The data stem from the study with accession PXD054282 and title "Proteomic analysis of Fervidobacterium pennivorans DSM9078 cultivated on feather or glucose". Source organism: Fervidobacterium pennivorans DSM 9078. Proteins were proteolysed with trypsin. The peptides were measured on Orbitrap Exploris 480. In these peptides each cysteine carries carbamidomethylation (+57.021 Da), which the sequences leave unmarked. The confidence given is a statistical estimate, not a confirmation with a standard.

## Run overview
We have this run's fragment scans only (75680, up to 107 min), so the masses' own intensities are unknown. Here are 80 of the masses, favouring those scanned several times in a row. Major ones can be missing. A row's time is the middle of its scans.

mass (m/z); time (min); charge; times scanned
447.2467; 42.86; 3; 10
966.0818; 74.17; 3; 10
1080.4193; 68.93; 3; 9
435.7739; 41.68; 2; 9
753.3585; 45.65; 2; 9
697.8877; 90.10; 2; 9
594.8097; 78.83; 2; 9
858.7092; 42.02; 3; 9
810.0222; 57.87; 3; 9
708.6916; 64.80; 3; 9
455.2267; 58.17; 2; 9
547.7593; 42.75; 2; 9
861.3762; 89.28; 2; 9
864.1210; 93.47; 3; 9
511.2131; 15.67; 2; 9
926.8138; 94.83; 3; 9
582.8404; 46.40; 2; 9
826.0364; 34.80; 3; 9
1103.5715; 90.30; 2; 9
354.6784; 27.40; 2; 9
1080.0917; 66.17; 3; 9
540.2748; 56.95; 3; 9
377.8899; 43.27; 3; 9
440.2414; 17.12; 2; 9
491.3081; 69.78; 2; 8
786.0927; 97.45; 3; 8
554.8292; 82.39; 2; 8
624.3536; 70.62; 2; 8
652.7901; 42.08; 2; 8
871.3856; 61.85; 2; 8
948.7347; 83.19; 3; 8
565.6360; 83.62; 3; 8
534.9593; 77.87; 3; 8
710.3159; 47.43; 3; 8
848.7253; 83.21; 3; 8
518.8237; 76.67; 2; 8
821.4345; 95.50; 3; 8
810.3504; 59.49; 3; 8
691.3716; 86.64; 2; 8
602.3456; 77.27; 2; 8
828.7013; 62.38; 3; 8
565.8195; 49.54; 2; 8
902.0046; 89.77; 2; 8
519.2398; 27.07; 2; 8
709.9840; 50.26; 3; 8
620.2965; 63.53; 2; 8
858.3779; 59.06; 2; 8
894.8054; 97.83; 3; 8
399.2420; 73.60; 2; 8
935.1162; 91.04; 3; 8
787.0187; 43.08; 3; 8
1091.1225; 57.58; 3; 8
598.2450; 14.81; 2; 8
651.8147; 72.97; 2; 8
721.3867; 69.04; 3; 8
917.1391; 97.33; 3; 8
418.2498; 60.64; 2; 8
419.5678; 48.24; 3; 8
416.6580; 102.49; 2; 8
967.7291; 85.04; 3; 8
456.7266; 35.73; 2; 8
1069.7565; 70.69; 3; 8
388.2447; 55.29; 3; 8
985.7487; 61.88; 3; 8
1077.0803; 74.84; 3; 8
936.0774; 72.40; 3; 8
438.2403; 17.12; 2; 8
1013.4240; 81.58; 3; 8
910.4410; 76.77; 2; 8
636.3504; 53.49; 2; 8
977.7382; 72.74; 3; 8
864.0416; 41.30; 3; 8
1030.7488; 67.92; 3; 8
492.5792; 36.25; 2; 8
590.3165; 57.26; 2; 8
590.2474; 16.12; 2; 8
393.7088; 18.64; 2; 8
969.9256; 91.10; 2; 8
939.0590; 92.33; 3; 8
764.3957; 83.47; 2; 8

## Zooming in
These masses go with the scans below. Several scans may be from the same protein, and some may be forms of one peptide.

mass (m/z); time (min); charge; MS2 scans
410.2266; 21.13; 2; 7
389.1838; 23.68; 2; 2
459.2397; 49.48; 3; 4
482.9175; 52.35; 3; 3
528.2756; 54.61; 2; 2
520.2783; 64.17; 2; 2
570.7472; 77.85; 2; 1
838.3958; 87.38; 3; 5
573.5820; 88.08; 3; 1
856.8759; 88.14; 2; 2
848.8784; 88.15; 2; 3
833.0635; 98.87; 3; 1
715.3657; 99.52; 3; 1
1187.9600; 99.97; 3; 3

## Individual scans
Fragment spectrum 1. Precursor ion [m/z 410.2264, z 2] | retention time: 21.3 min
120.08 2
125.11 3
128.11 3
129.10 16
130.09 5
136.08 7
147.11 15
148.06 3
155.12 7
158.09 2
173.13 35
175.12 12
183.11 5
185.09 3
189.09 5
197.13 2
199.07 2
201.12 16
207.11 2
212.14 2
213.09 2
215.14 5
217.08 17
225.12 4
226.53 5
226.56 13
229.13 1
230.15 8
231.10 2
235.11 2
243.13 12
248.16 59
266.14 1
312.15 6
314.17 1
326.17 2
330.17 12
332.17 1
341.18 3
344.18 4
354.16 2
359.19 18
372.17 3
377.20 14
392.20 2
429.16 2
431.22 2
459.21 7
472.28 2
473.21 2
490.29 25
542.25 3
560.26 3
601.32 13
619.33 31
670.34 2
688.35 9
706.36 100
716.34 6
Peaks accounted for:
147.11	y1
248.16	y2
377.20	y3
490.29	y4
619.33	y5
706.36	y6
201.12	b2
330.17	b3
129.10	y1-H2O
130.09	y1-NH3
230.15	y2-H2O
359.19	y3-H2O
472.28	y4-H2O
601.32	y5-H2O
688.35	y6-H2O
183.11	b2-H2O
312.15	b3-H2O
173.13	a2
189.09	int(SE-CO)
199.07	int(SE-H2O)
213.09	int(ET-H2O)
215.14	int(EL-CO)
217.08	int(SE)
225.12	int(EL-H2O)
231.10	int(ET)
243.13	int(EL)
326.17	int(LET-H2O)
344.18	int(LET)
372.17	int(ELE)
459.21	int(SELE)
Plausible peptides: {"LSELETK": "50%", "ISELETK": "50%"}
Leucine and isoleucine cannot be told apart here.
From: S-layer protein (Ferpe_1923, H9UEM9)

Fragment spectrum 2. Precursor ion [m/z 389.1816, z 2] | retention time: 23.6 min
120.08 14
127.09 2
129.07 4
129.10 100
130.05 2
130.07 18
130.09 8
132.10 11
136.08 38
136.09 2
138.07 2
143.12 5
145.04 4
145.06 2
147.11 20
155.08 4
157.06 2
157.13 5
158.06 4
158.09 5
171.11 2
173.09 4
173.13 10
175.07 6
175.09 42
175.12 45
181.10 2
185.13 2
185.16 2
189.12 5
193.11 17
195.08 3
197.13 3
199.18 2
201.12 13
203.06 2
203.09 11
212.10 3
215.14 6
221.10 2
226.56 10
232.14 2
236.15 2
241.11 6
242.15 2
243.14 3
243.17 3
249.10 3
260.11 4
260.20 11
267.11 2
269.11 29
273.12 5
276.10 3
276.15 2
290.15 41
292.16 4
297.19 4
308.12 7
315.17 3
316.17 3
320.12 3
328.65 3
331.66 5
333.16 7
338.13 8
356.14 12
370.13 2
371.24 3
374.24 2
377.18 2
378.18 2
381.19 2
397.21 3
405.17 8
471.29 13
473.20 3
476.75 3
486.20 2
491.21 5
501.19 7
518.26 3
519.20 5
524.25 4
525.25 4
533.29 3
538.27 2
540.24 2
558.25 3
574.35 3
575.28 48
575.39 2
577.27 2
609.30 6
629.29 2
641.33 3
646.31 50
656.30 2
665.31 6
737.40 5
Peaks accounted for:
175.12	y1
290.15	y2
405.17	y3
518.26	y4
575.28	y5
646.31	y6
203.09	b2
260.11	b3
158.09	y1-NH3
273.12	y2-NH3
558.25	y5-NH3
629.29	y6-NH3
175.09	a2
242.15	int(AGL)
Plausible peptides: {"MAGLDDR": "99%"}
From: S-layer protein (Ferpe_1923, H9UEM9)

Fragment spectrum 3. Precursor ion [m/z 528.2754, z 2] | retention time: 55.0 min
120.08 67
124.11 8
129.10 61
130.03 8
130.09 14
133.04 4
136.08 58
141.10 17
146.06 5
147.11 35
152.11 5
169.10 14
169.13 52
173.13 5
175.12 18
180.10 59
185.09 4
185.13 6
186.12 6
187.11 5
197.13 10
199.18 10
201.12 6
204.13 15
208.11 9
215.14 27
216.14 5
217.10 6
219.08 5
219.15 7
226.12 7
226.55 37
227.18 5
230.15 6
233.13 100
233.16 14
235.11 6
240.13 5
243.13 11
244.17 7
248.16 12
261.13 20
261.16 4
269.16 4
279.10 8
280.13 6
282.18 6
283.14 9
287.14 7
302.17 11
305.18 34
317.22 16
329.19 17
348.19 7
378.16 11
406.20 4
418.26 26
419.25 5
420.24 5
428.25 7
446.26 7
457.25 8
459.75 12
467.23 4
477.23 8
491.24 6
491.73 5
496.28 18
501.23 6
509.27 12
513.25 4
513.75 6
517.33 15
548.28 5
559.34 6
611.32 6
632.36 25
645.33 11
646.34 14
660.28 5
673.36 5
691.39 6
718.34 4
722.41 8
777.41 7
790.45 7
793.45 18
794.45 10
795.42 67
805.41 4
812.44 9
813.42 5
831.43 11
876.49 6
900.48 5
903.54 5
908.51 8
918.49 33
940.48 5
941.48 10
Peaks accounted for:
147.11	y1
248.16	y2
305.18	y3
418.26	y4
517.33	y5
632.36	y6
795.42	y7
908.51	y8
261.13	b2
129.10	y1-H2O
130.09	y1-NH3
230.15	y2-H2O
201.12	y4-NH3++
777.41	y7-H2O
197.13	b2-CH4SO
233.13	a2
496.28	prec-CH4SO++
378.16	int(YDV)
136.08	imm(Y)
Plausible peptides: {"M(+15.99)IYDVLGTK": "99%"}
From: S-layer protein (Ferpe_1923, H9UEM9)

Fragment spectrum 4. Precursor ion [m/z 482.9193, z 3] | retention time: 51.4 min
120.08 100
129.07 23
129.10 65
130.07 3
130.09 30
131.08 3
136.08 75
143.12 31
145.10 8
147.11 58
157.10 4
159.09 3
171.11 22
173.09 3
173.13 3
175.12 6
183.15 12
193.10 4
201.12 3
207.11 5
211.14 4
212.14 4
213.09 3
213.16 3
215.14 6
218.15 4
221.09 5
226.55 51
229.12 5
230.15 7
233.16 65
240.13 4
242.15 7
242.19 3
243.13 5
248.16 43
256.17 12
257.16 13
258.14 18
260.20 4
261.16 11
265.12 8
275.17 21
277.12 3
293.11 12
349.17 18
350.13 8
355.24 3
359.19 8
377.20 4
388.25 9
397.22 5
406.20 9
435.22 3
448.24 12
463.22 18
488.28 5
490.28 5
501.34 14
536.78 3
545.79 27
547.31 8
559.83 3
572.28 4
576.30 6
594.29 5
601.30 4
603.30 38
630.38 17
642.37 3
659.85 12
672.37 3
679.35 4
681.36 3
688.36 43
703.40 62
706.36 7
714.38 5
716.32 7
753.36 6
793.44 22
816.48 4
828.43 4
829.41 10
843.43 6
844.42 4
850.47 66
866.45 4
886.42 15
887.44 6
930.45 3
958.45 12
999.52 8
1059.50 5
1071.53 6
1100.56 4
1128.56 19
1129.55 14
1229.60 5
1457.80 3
Peaks accounted for:
147.11	y1
248.16	y2
377.20	y3
490.28	y4
706.36	y6
488.28	y8++
545.79	y9++
603.30	y10++
659.85	y11++
688.36	y12++
129.07	b2
242.15	b3
129.10	y1-H2O
130.09	y1-NH3
230.15	y2-H2O
359.19	y3-H2O
536.78	y9-H2O++
594.29	y10-H2O++
679.35	y12-H2O++
406.20	b8-NH3++
Plausible peptides: {"AGLDDRLSELETK": "99%"}
From: S-layer protein (Ferpe_1923, H9UEM9)

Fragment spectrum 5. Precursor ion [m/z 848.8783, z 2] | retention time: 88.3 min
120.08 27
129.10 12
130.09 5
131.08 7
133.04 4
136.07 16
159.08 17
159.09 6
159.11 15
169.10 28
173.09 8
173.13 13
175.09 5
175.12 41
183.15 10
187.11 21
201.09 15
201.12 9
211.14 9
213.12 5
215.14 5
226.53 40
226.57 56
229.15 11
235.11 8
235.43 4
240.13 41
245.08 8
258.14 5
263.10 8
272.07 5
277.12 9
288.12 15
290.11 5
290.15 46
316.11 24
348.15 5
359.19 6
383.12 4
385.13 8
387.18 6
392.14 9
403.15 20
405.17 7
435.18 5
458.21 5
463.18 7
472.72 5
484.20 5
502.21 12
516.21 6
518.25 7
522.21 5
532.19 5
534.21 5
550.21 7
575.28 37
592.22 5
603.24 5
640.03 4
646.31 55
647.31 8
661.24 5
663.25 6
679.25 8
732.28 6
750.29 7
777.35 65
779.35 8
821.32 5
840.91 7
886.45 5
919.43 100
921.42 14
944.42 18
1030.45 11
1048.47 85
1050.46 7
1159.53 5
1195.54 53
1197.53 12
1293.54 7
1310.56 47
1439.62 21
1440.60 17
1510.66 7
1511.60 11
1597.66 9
Relative to scan 2, the neutral mass is about 919.39 Da heavier. Recurring here: scan 2's y1, y2, y3, y4, y5 and y6.
Peaks accounted for:
175.12	y1
290.15	y2
405.17	y3
518.25	y4
575.28	y5
646.31	y6
777.35	y7
919.43	y9
1048.47	y10
1195.54	y11
1310.56	y12
1439.62	y13
1510.66	y14
1597.66	y15
187.11	b2
258.14	b3
387.18	b4
502.21	b5
1030.45	y10-H2O
1293.54	y12-NH3
169.10	b2-H2O
240.13	b3-H2O
484.20	b5-H2O
159.11	a2
359.19	a4
131.08	int(SA-CO)
159.08	int(SA)
173.09	int(AE-CO)
201.09	int(AE)
235.11	int(DF-CO)
245.08	int(ED)
263.10	int(DF)
277.12	int(FE)
288.12	int(SAE)
316.11	int(AED)
348.15	int(FEA)
392.14	int(EDF)
403.15	int(SAED)
463.18	int(AEDF)
120.08	imm(F)
Plausible peptides: {"VSAEDFEAAMAGLDDR": "99%"}
From: S-layer protein (Ferpe_1923, H9UEM9)

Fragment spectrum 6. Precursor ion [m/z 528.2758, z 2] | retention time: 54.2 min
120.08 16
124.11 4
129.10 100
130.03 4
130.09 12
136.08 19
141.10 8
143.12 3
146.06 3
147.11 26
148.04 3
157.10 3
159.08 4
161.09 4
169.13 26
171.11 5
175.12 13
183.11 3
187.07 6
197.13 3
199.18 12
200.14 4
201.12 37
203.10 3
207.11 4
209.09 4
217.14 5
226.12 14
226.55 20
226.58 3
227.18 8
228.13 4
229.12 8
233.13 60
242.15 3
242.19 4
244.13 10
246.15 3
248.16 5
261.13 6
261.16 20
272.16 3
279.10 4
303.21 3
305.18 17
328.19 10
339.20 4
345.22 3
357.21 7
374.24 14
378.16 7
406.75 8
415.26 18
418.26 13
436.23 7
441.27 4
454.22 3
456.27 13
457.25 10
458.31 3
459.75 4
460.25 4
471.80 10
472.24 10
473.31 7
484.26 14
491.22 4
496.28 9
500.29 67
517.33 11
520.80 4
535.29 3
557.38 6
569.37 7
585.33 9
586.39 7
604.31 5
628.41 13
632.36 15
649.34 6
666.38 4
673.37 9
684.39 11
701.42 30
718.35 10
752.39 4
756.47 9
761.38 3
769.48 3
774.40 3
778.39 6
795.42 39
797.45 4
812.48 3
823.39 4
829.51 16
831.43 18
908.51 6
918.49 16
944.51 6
Same precursor as scan 3. Recurring here: scan 3's y1, y2, y3, y4, y5, y6, y7 and y8.
Peaks accounted for:
147.11	y1
248.16	y2
305.18	y3
418.26	y4
517.33	y5
632.36	y6
795.42	y7
908.51	y8
261.13	b2
129.10	y1-H2O
130.09	y1-NH3
201.12	y4-NH3++
778.39	y7-NH3
197.13	b2-CH4SO
233.13	a2
496.28	prec-CH4SO++
272.16	int(LGT)
328.19	int(DVL)
378.16	int(YDV)
136.08	imm(Y)
Plausible peptides: {"M(+15.99)IYDVLGTK": "99%"}
From: S-layer protein (Ferpe_1923, H9UEM9)

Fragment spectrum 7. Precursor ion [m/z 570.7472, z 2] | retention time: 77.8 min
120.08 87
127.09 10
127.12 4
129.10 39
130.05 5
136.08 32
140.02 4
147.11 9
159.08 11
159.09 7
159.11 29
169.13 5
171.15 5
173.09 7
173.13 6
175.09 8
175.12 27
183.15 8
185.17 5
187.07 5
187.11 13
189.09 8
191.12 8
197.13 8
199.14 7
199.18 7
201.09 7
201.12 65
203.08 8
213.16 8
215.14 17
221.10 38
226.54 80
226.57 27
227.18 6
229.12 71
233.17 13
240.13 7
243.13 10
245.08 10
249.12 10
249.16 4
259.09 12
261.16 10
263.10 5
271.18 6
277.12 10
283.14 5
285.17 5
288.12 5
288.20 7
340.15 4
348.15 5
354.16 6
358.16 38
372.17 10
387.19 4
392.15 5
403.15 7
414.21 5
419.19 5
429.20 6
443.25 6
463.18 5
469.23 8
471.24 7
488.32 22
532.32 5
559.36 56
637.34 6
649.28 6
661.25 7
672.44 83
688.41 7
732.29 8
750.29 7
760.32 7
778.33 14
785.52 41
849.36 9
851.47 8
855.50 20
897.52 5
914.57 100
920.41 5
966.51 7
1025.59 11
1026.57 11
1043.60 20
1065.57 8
Relative to scan 5, the neutral mass is about 556.26 Da lighter. The peaks in common include that scan's b2 and b4. Shifted by that mass: that scan's y7 to 221.10 (y2 here).
Peaks accounted for:
221.10	y2
187.11	b2
387.19	b4
649.28	b6
778.33	b7
849.36	b8
920.41	b9
203.08	y2-H2O
240.13	b3-H2O
760.32	b7-H2O
159.11	a2
120.08	imm(F)
Plausible peptides: {"VSAEDFEAAMA": "80%", "another sequence or form": "20%"}
From: S-layer protein (Ferpe_1923, H9UEM9), if the peptide is right

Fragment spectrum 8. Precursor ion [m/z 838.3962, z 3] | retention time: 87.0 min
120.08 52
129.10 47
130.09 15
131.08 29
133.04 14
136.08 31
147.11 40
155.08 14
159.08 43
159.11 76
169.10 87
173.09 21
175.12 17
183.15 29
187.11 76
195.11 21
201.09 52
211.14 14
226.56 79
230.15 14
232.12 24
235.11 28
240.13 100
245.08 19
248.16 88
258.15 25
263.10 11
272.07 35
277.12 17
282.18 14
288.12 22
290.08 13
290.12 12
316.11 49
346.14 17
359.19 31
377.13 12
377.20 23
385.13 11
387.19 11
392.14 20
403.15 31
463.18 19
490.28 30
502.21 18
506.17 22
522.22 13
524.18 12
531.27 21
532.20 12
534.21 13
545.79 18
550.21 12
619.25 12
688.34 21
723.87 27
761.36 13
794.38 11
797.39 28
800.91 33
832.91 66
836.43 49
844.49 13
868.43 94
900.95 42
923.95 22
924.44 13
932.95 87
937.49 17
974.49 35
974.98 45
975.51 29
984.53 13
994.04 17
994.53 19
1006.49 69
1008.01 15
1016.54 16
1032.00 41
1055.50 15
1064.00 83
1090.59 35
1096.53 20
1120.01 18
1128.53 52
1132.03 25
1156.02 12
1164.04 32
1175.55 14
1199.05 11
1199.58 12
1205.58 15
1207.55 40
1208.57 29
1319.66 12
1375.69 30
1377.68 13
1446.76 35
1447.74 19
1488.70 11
Against scan 5, the neutral mass is about 816.42 Da heavier. Recurring here: scan 5's b2, b3, b4 and b5.
Peaks accounted for:
147.11	y1
248.16	y2
377.20	y3
490.28	y4
1090.59	y9
545.79	y9++
1205.58	y10
1375.69	y12
688.34	y12++
1446.76	y13
723.87	y13++
797.39	y14++
832.91	y15++
868.43	y16++
932.95	y17++
1006.49	y18++
1064.00	y19++
1128.53	y20++
1164.04	y21++
1207.55	y22++
187.11	b2
258.15	b3
387.19	b4
502.21	b5
129.10	y1-H2O
130.09	y1-NH3
359.19	y3-H2O
800.91	y15-CH4SO++
836.43	y16-CH4SO++
900.95	y17-CH4SO++
923.95	y17-H2O++
924.44	y17-NH3++
974.49	y18-CH4SO++
1032.00	y19-CH4SO++
1055.50	y19-NH3++
1096.53	y20-CH4SO++
1120.01	y20-NH3++
1175.55	y22-CH4SO++
1199.05	y22-NH3++
169.10	b2-H2O
240.13	b3-H2O
159.11	a2
230.15	a3
131.08	int(SA-CO)
159.08	int(SA)
173.09	int(AE-CO)
201.09	int(AE)
235.11	int(DF-CO)
245.08	int(ED)
263.10	int(DF)
277.12	int(FE)
288.12	int(SAE)
290.12	int(AAM(+15.99))
316.11	int(AED)
392.14	int(EDF)
403.15	int(SAED)
463.18	int(AEDF)
120.08	imm(F)
Plausible peptides: {"VSAEDFEAAM(+15.99)AGLDDRLSELETK": "99%"}
From: S-layer protein (Ferpe_1923, H9UEM9)

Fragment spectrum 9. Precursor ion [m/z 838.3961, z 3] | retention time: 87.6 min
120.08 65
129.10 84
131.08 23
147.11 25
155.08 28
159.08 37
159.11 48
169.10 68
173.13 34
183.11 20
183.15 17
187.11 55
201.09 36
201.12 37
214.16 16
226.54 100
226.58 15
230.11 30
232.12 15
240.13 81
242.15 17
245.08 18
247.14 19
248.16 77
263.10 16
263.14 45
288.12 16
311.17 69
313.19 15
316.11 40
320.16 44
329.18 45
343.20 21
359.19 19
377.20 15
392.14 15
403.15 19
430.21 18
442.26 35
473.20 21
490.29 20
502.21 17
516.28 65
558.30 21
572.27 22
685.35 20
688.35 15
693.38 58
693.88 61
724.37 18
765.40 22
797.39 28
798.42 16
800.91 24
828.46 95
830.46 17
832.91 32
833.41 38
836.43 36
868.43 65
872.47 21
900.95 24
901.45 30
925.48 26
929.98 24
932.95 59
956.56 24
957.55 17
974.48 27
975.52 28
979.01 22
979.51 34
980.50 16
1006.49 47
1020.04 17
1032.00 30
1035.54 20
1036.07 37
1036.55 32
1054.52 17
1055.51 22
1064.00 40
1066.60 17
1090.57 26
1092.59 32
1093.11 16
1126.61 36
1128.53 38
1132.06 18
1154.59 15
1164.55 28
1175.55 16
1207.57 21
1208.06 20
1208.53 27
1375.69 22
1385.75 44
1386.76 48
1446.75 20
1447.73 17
Same precursor as scan 8. The peaks in common include that scan's y14++, y15++, y16++, y17++, y18++, y19++, y20++ and y22++.
Peaks accounted for:
147.11	y1
248.16	y2
377.20	y3
490.29	y4
1090.57	y9
1375.69	y12
688.35	y12++
1446.75	y13
797.39	y14++
832.91	y15++
868.43	y16++
932.95	y17++
1006.49	y18++
1064.00	y19++
1128.53	y20++
1207.57	y22++
187.11	b2
502.21	b5
129.10	y1-H2O
359.19	y3-H2O
957.55	y8-H2O
765.40	y14-CH4SO++
800.91	y15-CH4SO++
836.43	y16-CH4SO++
900.95	y17-CH4SO++
974.48	y18-CH4SO++
1032.00	y19-CH4SO++
169.10	b2-H2O
240.13	b3-H2O
159.11	a2
242.15	int(AGL)
288.12	int(SAE)
316.11	int(AED)
392.14	int(EDF)
403.15	int(SAED)
120.08	imm(F)
833.41	y15++ isotope
901.45	y17-CH4SO++ isotope
Plausible peptides: {"VSAEDFEAAM(+15.99)AGLDDRLSELETK": "99%"}
From: S-layer protein (Ferpe_1923, H9UEM9)

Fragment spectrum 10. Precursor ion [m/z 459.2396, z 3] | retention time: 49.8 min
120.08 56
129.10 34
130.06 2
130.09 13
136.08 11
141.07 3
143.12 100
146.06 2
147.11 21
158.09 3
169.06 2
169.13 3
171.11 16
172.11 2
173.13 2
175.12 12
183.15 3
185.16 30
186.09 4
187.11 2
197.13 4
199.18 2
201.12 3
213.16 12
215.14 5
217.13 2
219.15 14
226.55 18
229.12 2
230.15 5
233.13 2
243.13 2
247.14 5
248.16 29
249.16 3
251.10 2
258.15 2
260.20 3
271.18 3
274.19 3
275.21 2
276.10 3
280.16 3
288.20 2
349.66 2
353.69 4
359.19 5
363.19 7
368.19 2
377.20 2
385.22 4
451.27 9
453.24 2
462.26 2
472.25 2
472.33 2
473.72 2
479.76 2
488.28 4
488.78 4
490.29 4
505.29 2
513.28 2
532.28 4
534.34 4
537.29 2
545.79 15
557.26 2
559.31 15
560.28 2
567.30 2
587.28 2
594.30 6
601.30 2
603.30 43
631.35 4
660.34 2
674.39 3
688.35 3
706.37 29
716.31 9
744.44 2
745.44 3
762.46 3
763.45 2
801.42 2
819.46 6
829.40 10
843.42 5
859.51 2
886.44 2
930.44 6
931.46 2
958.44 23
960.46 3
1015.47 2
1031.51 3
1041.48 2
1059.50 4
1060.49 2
Against scan 4, the neutral mass is about 71.04 Da lighter. Recurring here: scan 4's y1, y2, y3, y4, y8++, y9++ and y10++. Shifted by that mass: that scan's b3 to 171.11 (b2 here).
Peaks accounted for:
147.11	y1
248.16	y2
377.20	y3
490.29	y4
353.69	y6++
819.46	y7
488.28	y8++
545.79	y9++
603.30	y10++
171.11	b2
557.26	b5
886.44	b8
129.10	y1-H2O
130.09	y1-NH3
230.15	y2-H2O
359.19	y3-H2O
688.35	y6-H2O
479.76	y8-NH3++
594.30	y10-H2O++
143.12	a2
258.15	a3
453.24	prec-H2O+++
173.13	int(LS-CO)
201.12	int(LS)
215.14	int(EL-CO)
229.12	int(LD)
243.13	int(EL)
385.22	int(DRL)
472.25	int(DRLS)
488.78	y8++ isotope
Plausible peptides: {"GLDDRLSELETK": "99%"}
From: S-layer protein (Ferpe_1923, H9UEM9)

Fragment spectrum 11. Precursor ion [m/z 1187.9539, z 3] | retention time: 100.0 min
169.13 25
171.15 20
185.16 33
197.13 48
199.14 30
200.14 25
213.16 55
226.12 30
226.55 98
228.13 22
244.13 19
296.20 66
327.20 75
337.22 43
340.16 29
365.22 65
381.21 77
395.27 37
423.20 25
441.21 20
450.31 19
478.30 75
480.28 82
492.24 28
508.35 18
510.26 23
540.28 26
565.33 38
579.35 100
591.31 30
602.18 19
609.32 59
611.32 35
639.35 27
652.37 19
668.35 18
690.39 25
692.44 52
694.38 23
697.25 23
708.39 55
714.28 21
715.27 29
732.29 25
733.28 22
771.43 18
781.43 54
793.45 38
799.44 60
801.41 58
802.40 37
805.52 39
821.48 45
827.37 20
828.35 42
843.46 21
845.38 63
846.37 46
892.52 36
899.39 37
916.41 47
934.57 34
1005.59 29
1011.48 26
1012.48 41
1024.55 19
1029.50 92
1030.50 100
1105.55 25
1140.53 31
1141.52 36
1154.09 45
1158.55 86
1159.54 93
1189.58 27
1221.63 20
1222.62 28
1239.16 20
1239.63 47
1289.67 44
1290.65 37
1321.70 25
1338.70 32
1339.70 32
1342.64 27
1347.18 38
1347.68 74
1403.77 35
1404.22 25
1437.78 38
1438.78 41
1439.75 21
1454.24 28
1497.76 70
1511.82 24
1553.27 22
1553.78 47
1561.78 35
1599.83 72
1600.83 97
Peaks accounted for:
1105.55	y10
1347.68	y12
1154.09	y20++
1289.67	y23++
1347.18	y24++
1454.24	y26++
1497.76	y27++
1561.78	y28++
213.16	b2
327.20	b3
799.44	y7-H2O
1553.27	y28-NH3++
185.16	a2
1553.78	y28-NH3++ isotope
Plausible peptides: {"VLNIQSTIDTGLPAIRDMLYELSSNLASLEER": "90%"}
From: S-layer protein (Ferpe_1923, H9UEM9)

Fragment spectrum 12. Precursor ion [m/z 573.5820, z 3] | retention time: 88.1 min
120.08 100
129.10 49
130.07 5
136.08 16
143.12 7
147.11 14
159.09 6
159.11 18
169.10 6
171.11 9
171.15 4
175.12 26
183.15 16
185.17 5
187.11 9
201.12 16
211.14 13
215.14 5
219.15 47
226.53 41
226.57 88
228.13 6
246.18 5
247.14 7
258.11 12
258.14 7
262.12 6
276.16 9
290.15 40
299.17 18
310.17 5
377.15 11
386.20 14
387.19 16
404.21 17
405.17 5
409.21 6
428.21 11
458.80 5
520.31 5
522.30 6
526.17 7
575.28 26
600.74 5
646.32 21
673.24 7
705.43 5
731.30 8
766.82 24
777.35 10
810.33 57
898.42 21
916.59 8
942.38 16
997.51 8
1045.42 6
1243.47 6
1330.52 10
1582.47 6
Against scan 5, the neutral mass is about 21.98 Da heavier. Shared peaks include that scan's b3, b4, y1, y2, y3, y5, y6 and y7.
Peaks accounted for:
175.12	y1
290.15	y2
405.17	y3
575.28	y5
646.32	y6
777.35	y7
731.30	y13++
766.82	y14++
810.33	y15++
187.11	b2
258.14	b3
387.19	b4
942.38	b9
169.10	b2-H2O
159.11	a2
143.12	int(GL-CO)
171.11	int(GL)
120.08	imm(F)
Plausible peptides: {"VSAEDFEAAMAGLDDR plus a sodium ion in place of a proton (+21.982 Da), site not determined": "90%"}
From: S-layer protein (Ferpe_1923, H9UEM9)

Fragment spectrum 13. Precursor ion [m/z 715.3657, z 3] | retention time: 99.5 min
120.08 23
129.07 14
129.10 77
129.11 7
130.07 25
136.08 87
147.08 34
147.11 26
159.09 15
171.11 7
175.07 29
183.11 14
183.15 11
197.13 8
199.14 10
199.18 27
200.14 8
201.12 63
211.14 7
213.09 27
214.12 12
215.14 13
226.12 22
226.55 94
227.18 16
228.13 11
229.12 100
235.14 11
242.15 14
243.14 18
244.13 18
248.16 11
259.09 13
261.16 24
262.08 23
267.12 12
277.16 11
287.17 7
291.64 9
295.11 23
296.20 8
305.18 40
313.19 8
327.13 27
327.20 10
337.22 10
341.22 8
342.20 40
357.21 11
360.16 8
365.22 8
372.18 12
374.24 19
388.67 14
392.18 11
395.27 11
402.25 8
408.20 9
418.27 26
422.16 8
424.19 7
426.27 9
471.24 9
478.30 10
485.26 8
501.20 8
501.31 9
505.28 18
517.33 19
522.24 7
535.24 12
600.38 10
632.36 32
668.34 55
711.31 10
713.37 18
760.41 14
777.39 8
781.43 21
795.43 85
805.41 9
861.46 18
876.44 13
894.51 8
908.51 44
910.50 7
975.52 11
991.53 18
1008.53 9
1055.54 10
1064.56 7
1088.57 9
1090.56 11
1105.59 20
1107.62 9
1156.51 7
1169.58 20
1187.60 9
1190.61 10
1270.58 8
Against scan 6, this peptide measures about 1088.54 Da heavier. Recurring here: that scan's y1, y2, y3, y4, y5, y6, y7 and y8.
Peaks accounted for:
147.11	y1
248.16	y2
305.18	y3
418.27	y4
517.33	y5
632.36	y6
795.43	y7
908.51	y8
1055.54	y9
1169.58	y10
229.12	b2
342.20	b3
713.37	b6
876.44	b7
129.10	y1-H2O
287.17	y3-H2O
1105.59	y10-CH4SO
201.12	a2
372.18	int(LEE)
392.18	int(EYV)
422.16	int(EEY)
424.19	int(M(+15.99)IY)
485.26	int(ELLE)
535.24	int(LEEY)
136.08	imm(Y)
Plausible peptides: {"VELLEEYVNM(+15.99)IYDVLGTK": "99%"}
From: S-layer protein (Ferpe_1923, H9UEM9)
Looks chimeric with: VAAAILGMDISELTCVVLNR/3 at m/z 715.72, with b2 171.11, b3 242.15, b4 313.19, y3 402.25, b5 426.27, y4 501.31, y5 600.38, y6 760.41, y7 861.46

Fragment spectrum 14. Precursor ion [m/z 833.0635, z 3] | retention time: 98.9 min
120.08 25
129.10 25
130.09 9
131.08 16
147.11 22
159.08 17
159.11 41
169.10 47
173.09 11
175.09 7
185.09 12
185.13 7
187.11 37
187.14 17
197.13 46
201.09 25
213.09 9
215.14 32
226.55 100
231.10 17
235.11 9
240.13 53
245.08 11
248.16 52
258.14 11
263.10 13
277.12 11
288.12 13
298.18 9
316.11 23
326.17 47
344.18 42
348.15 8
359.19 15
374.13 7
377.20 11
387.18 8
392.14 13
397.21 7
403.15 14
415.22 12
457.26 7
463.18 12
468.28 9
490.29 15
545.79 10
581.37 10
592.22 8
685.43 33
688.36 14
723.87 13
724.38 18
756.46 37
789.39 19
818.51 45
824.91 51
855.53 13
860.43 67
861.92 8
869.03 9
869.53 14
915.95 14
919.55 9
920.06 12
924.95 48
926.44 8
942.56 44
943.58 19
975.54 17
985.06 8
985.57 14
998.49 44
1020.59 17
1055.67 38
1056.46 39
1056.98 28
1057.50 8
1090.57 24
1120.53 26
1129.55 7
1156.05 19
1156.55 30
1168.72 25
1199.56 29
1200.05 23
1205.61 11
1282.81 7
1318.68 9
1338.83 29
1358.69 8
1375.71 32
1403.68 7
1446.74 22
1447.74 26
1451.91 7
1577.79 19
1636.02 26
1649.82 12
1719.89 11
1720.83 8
Relative to scan 9, the neutral mass is about 16.00 Da lighter. The peaks in common include scan 9's y1, y2, y3, y4, y9, y12, y12++ and y13. Shifted by that mass, divided by the ion's charge: scan 9's y14++ to 789.39, y15++ to 824.91, y16++ to 860.43, y17++ to 924.95, y18++ to 998.49.
Peaks accounted for:
147.11	y1
248.16	y2
377.20	y3
490.29	y4
975.54	y8
1090.57	y9
545.79	y9++
1205.61	y10
1318.68	y11
1375.71	y12
688.36	y12++
1446.74	y13
723.87	y13++
1577.79	y14
789.39	y14++
824.91	y15++
860.43	y16++
924.95	y17++
998.49	y18++
1120.53	y20++
1156.05	y21++
1199.56	y22++
187.11	b2
258.14	b3
129.10	y1-H2O
130.09	y1-NH3
359.19	y3-H2O
1358.69	y12-NH3
915.95	y17-H2O++
169.10	b2-H2O
240.13	b3-H2O
159.11	a2
131.08	int(SA-CO)
159.08	int(SA)
173.09	int(AE-CO)
201.09	int(AE)
213.09	int(ET-H2O)
231.10	int(ET)
235.11	int(DF-CO)
245.08	int(ED)
263.10	int(DF)
277.12	int(FE)
288.12	int(SAE)
316.11	int(AED)
326.17	int(LET-H2O)
344.18	int(LET)
348.15	int(FEA)
374.13	int(EDF-H2O)
392.14	int(EDF)
463.18	int(AEDF)
120.08	imm(F)
724.38	y13++ isotope
1156.55	y21++ isotope
1447.74	y13 isotope
Plausible peptides: {"VSAEDFEAAMAGLDDRLSELETK": "99%"}
From: S-layer protein (Ferpe_1923, H9UEM9)

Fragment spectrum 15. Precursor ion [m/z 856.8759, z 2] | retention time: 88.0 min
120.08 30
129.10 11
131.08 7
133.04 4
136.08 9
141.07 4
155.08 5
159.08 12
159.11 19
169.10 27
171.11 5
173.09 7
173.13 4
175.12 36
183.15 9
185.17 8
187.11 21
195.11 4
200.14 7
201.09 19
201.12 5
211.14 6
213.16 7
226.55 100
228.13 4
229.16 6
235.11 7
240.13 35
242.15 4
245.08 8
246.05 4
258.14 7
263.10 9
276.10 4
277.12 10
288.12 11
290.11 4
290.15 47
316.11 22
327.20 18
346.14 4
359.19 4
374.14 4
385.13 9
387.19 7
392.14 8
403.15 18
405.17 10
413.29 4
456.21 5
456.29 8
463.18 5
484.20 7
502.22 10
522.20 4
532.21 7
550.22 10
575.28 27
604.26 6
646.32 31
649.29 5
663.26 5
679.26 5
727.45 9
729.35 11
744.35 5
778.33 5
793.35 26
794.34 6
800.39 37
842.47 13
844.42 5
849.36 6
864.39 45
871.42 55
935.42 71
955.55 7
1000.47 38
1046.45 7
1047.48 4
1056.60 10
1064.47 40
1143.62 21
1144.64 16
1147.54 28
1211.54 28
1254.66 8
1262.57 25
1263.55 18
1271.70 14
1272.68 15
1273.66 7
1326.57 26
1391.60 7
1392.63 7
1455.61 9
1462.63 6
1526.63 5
Relative to scan 5, this peptide measures about 16.00 Da heavier. Recurring here: that scan's b3, b4, b5, y1, y2, y3, y5 and y6. Shifted by that mass: scan 5's y7 to 793.35, y9 to 935.42, y10 to 1064.47, y11 to 1211.54, y12 to 1326.57.
Peaks accounted for:
175.12	y1
290.15	y2
405.17	y3
575.28	y5
646.32	y6
793.35	y7
864.39	y8
935.42	y9
1064.47	y10
1211.54	y11
1326.57	y12
1455.61	y13
1526.63	y14
187.11	b2
258.14	b3
387.19	b4
502.22	b5
778.33	b7
849.36	b8
800.39	y8-CH4SO
871.42	y9-CH4SO
1000.47	y10-CH4SO
1046.45	y10-H2O
1147.54	y11-CH4SO
1262.57	y12-CH4SO
1391.60	y13-CH4SO
169.10	b2-H2O
240.13	b3-H2O
484.20	b5-H2O
159.11	a2
359.19	a4
131.08	int(SA-CO)
141.07	int(SA-H2O)
159.08	int(SA)
171.11	int(GL)
173.09	int(AE-CO)
201.09	int(AE)
235.11	int(DF-CO)
242.15	int(AGL)
245.08	int(ED)
263.10	int(DF)
276.10	int(M(+15.99)AG)
277.12	int(FE)
288.12	int(SAE)
316.11	int(AED)
374.14	int(EDF-H2O)
392.14	int(EDF)
403.15	int(SAED)
463.18	int(AEDF)
120.08	imm(F)
Plausible peptides: {"VSAEDFEAAM(+15.99)AGLDDR": "99%"}
From: S-layer protein (Ferpe_1923, H9UEM9)
Looks chimeric with: VLNIQSTIDTGLPAIR/2 at m/z 855.99, with b2 213.16, y4 456.29, y7 727.45, y8 842.47, y9 955.55, y12 1271.70

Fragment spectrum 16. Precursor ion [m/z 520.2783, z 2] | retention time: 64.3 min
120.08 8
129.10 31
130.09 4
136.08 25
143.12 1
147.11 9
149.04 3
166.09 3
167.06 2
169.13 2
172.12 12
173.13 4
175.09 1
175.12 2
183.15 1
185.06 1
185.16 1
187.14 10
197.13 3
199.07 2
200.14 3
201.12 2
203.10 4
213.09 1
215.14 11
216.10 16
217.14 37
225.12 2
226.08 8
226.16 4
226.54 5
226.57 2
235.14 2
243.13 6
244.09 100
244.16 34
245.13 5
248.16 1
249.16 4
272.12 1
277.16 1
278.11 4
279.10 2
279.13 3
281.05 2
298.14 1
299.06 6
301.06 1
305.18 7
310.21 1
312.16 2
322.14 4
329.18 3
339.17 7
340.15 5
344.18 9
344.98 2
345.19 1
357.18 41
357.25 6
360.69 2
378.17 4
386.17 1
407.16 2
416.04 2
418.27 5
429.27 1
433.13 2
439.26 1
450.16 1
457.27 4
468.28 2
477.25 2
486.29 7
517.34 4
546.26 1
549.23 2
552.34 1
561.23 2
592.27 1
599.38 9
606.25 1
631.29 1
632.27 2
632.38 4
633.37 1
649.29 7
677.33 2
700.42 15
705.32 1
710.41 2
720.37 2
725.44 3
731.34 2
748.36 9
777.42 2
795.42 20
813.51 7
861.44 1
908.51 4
Relative to scan 3, this peptide measures about 15.99 Da lighter. Recurring here: that scan's y1, y2, y3, y4, y5, y7 and y8. Shifted by that mass: scan 3's b2 to 245.13.
Peaks accounted for:
147.11	y1
248.16	y2
305.18	y3
418.27	y4
517.34	y5
795.42	y7
908.51	y8
245.13	b2
129.10	y1-H2O
130.09	y1-NH3
201.12	y4-NH3++
777.42	y7-H2O
217.14	a2
136.08	imm(Y)
Plausible peptides: {"MIYDVLGTK": "95%"}
From: S-layer protein (Ferpe_1923, H9UEM9)

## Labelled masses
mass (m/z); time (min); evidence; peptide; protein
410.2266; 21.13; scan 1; LSELETK (I or L uncertain); S-layer protein (H9UEM9)
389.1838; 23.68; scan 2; MAGLDDR; S-layer protein (H9UEM9)
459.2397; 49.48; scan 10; GLDDRLSELETK; S-layer protein (H9UEM9)
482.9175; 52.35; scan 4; AGLDDRLSELETK; S-layer protein (H9UEM9)
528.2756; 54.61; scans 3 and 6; M(+15.99)IYDVLGTK; S-layer protein (H9UEM9)
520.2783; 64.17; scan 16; MIYDVLGTK; S-layer protein (H9UEM9)
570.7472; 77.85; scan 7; VSAEDFEAAMA (uncertain); S-layer protein (H9UEM9), if the peptide is right
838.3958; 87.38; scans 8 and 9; VSAEDFEAAM(+15.99)AGLDDRLSELETK; S-layer protein (H9UEM9)
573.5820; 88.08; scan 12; VSAEDFEAAMAGLDDR with a sodium ion in place of a proton (+21.982 Da); the site is not settled; S-layer protein (H9UEM9)
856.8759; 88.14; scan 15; VSAEDFEAAM(+15.99)AGLDDR; S-layer protein (H9UEM9)
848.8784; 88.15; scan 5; VSAEDFEAAMAGLDDR; S-layer protein (H9UEM9)
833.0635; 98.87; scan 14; VSAEDFEAAMAGLDDRLSELETK; S-layer protein (H9UEM9)
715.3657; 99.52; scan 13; VELLEEYVNM(+15.99)IYDVLGTK; S-layer protein (H9UEM9)
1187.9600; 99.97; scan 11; VLNIQSTIDTGLPAIRDMLYELSSNLASLEER; S-layer protein (H9UEM9)

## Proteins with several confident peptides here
- Scans 1, 2, 3, 4, 5, 6, 8, 9, 10, 11, 12, 13, 14, 15 and 16: 9 peptides of S-layer protein (Ferpe_1923, H9UEM9). These scans cover residues 264-336 of its 429 residues. Scan 7 may belong here too.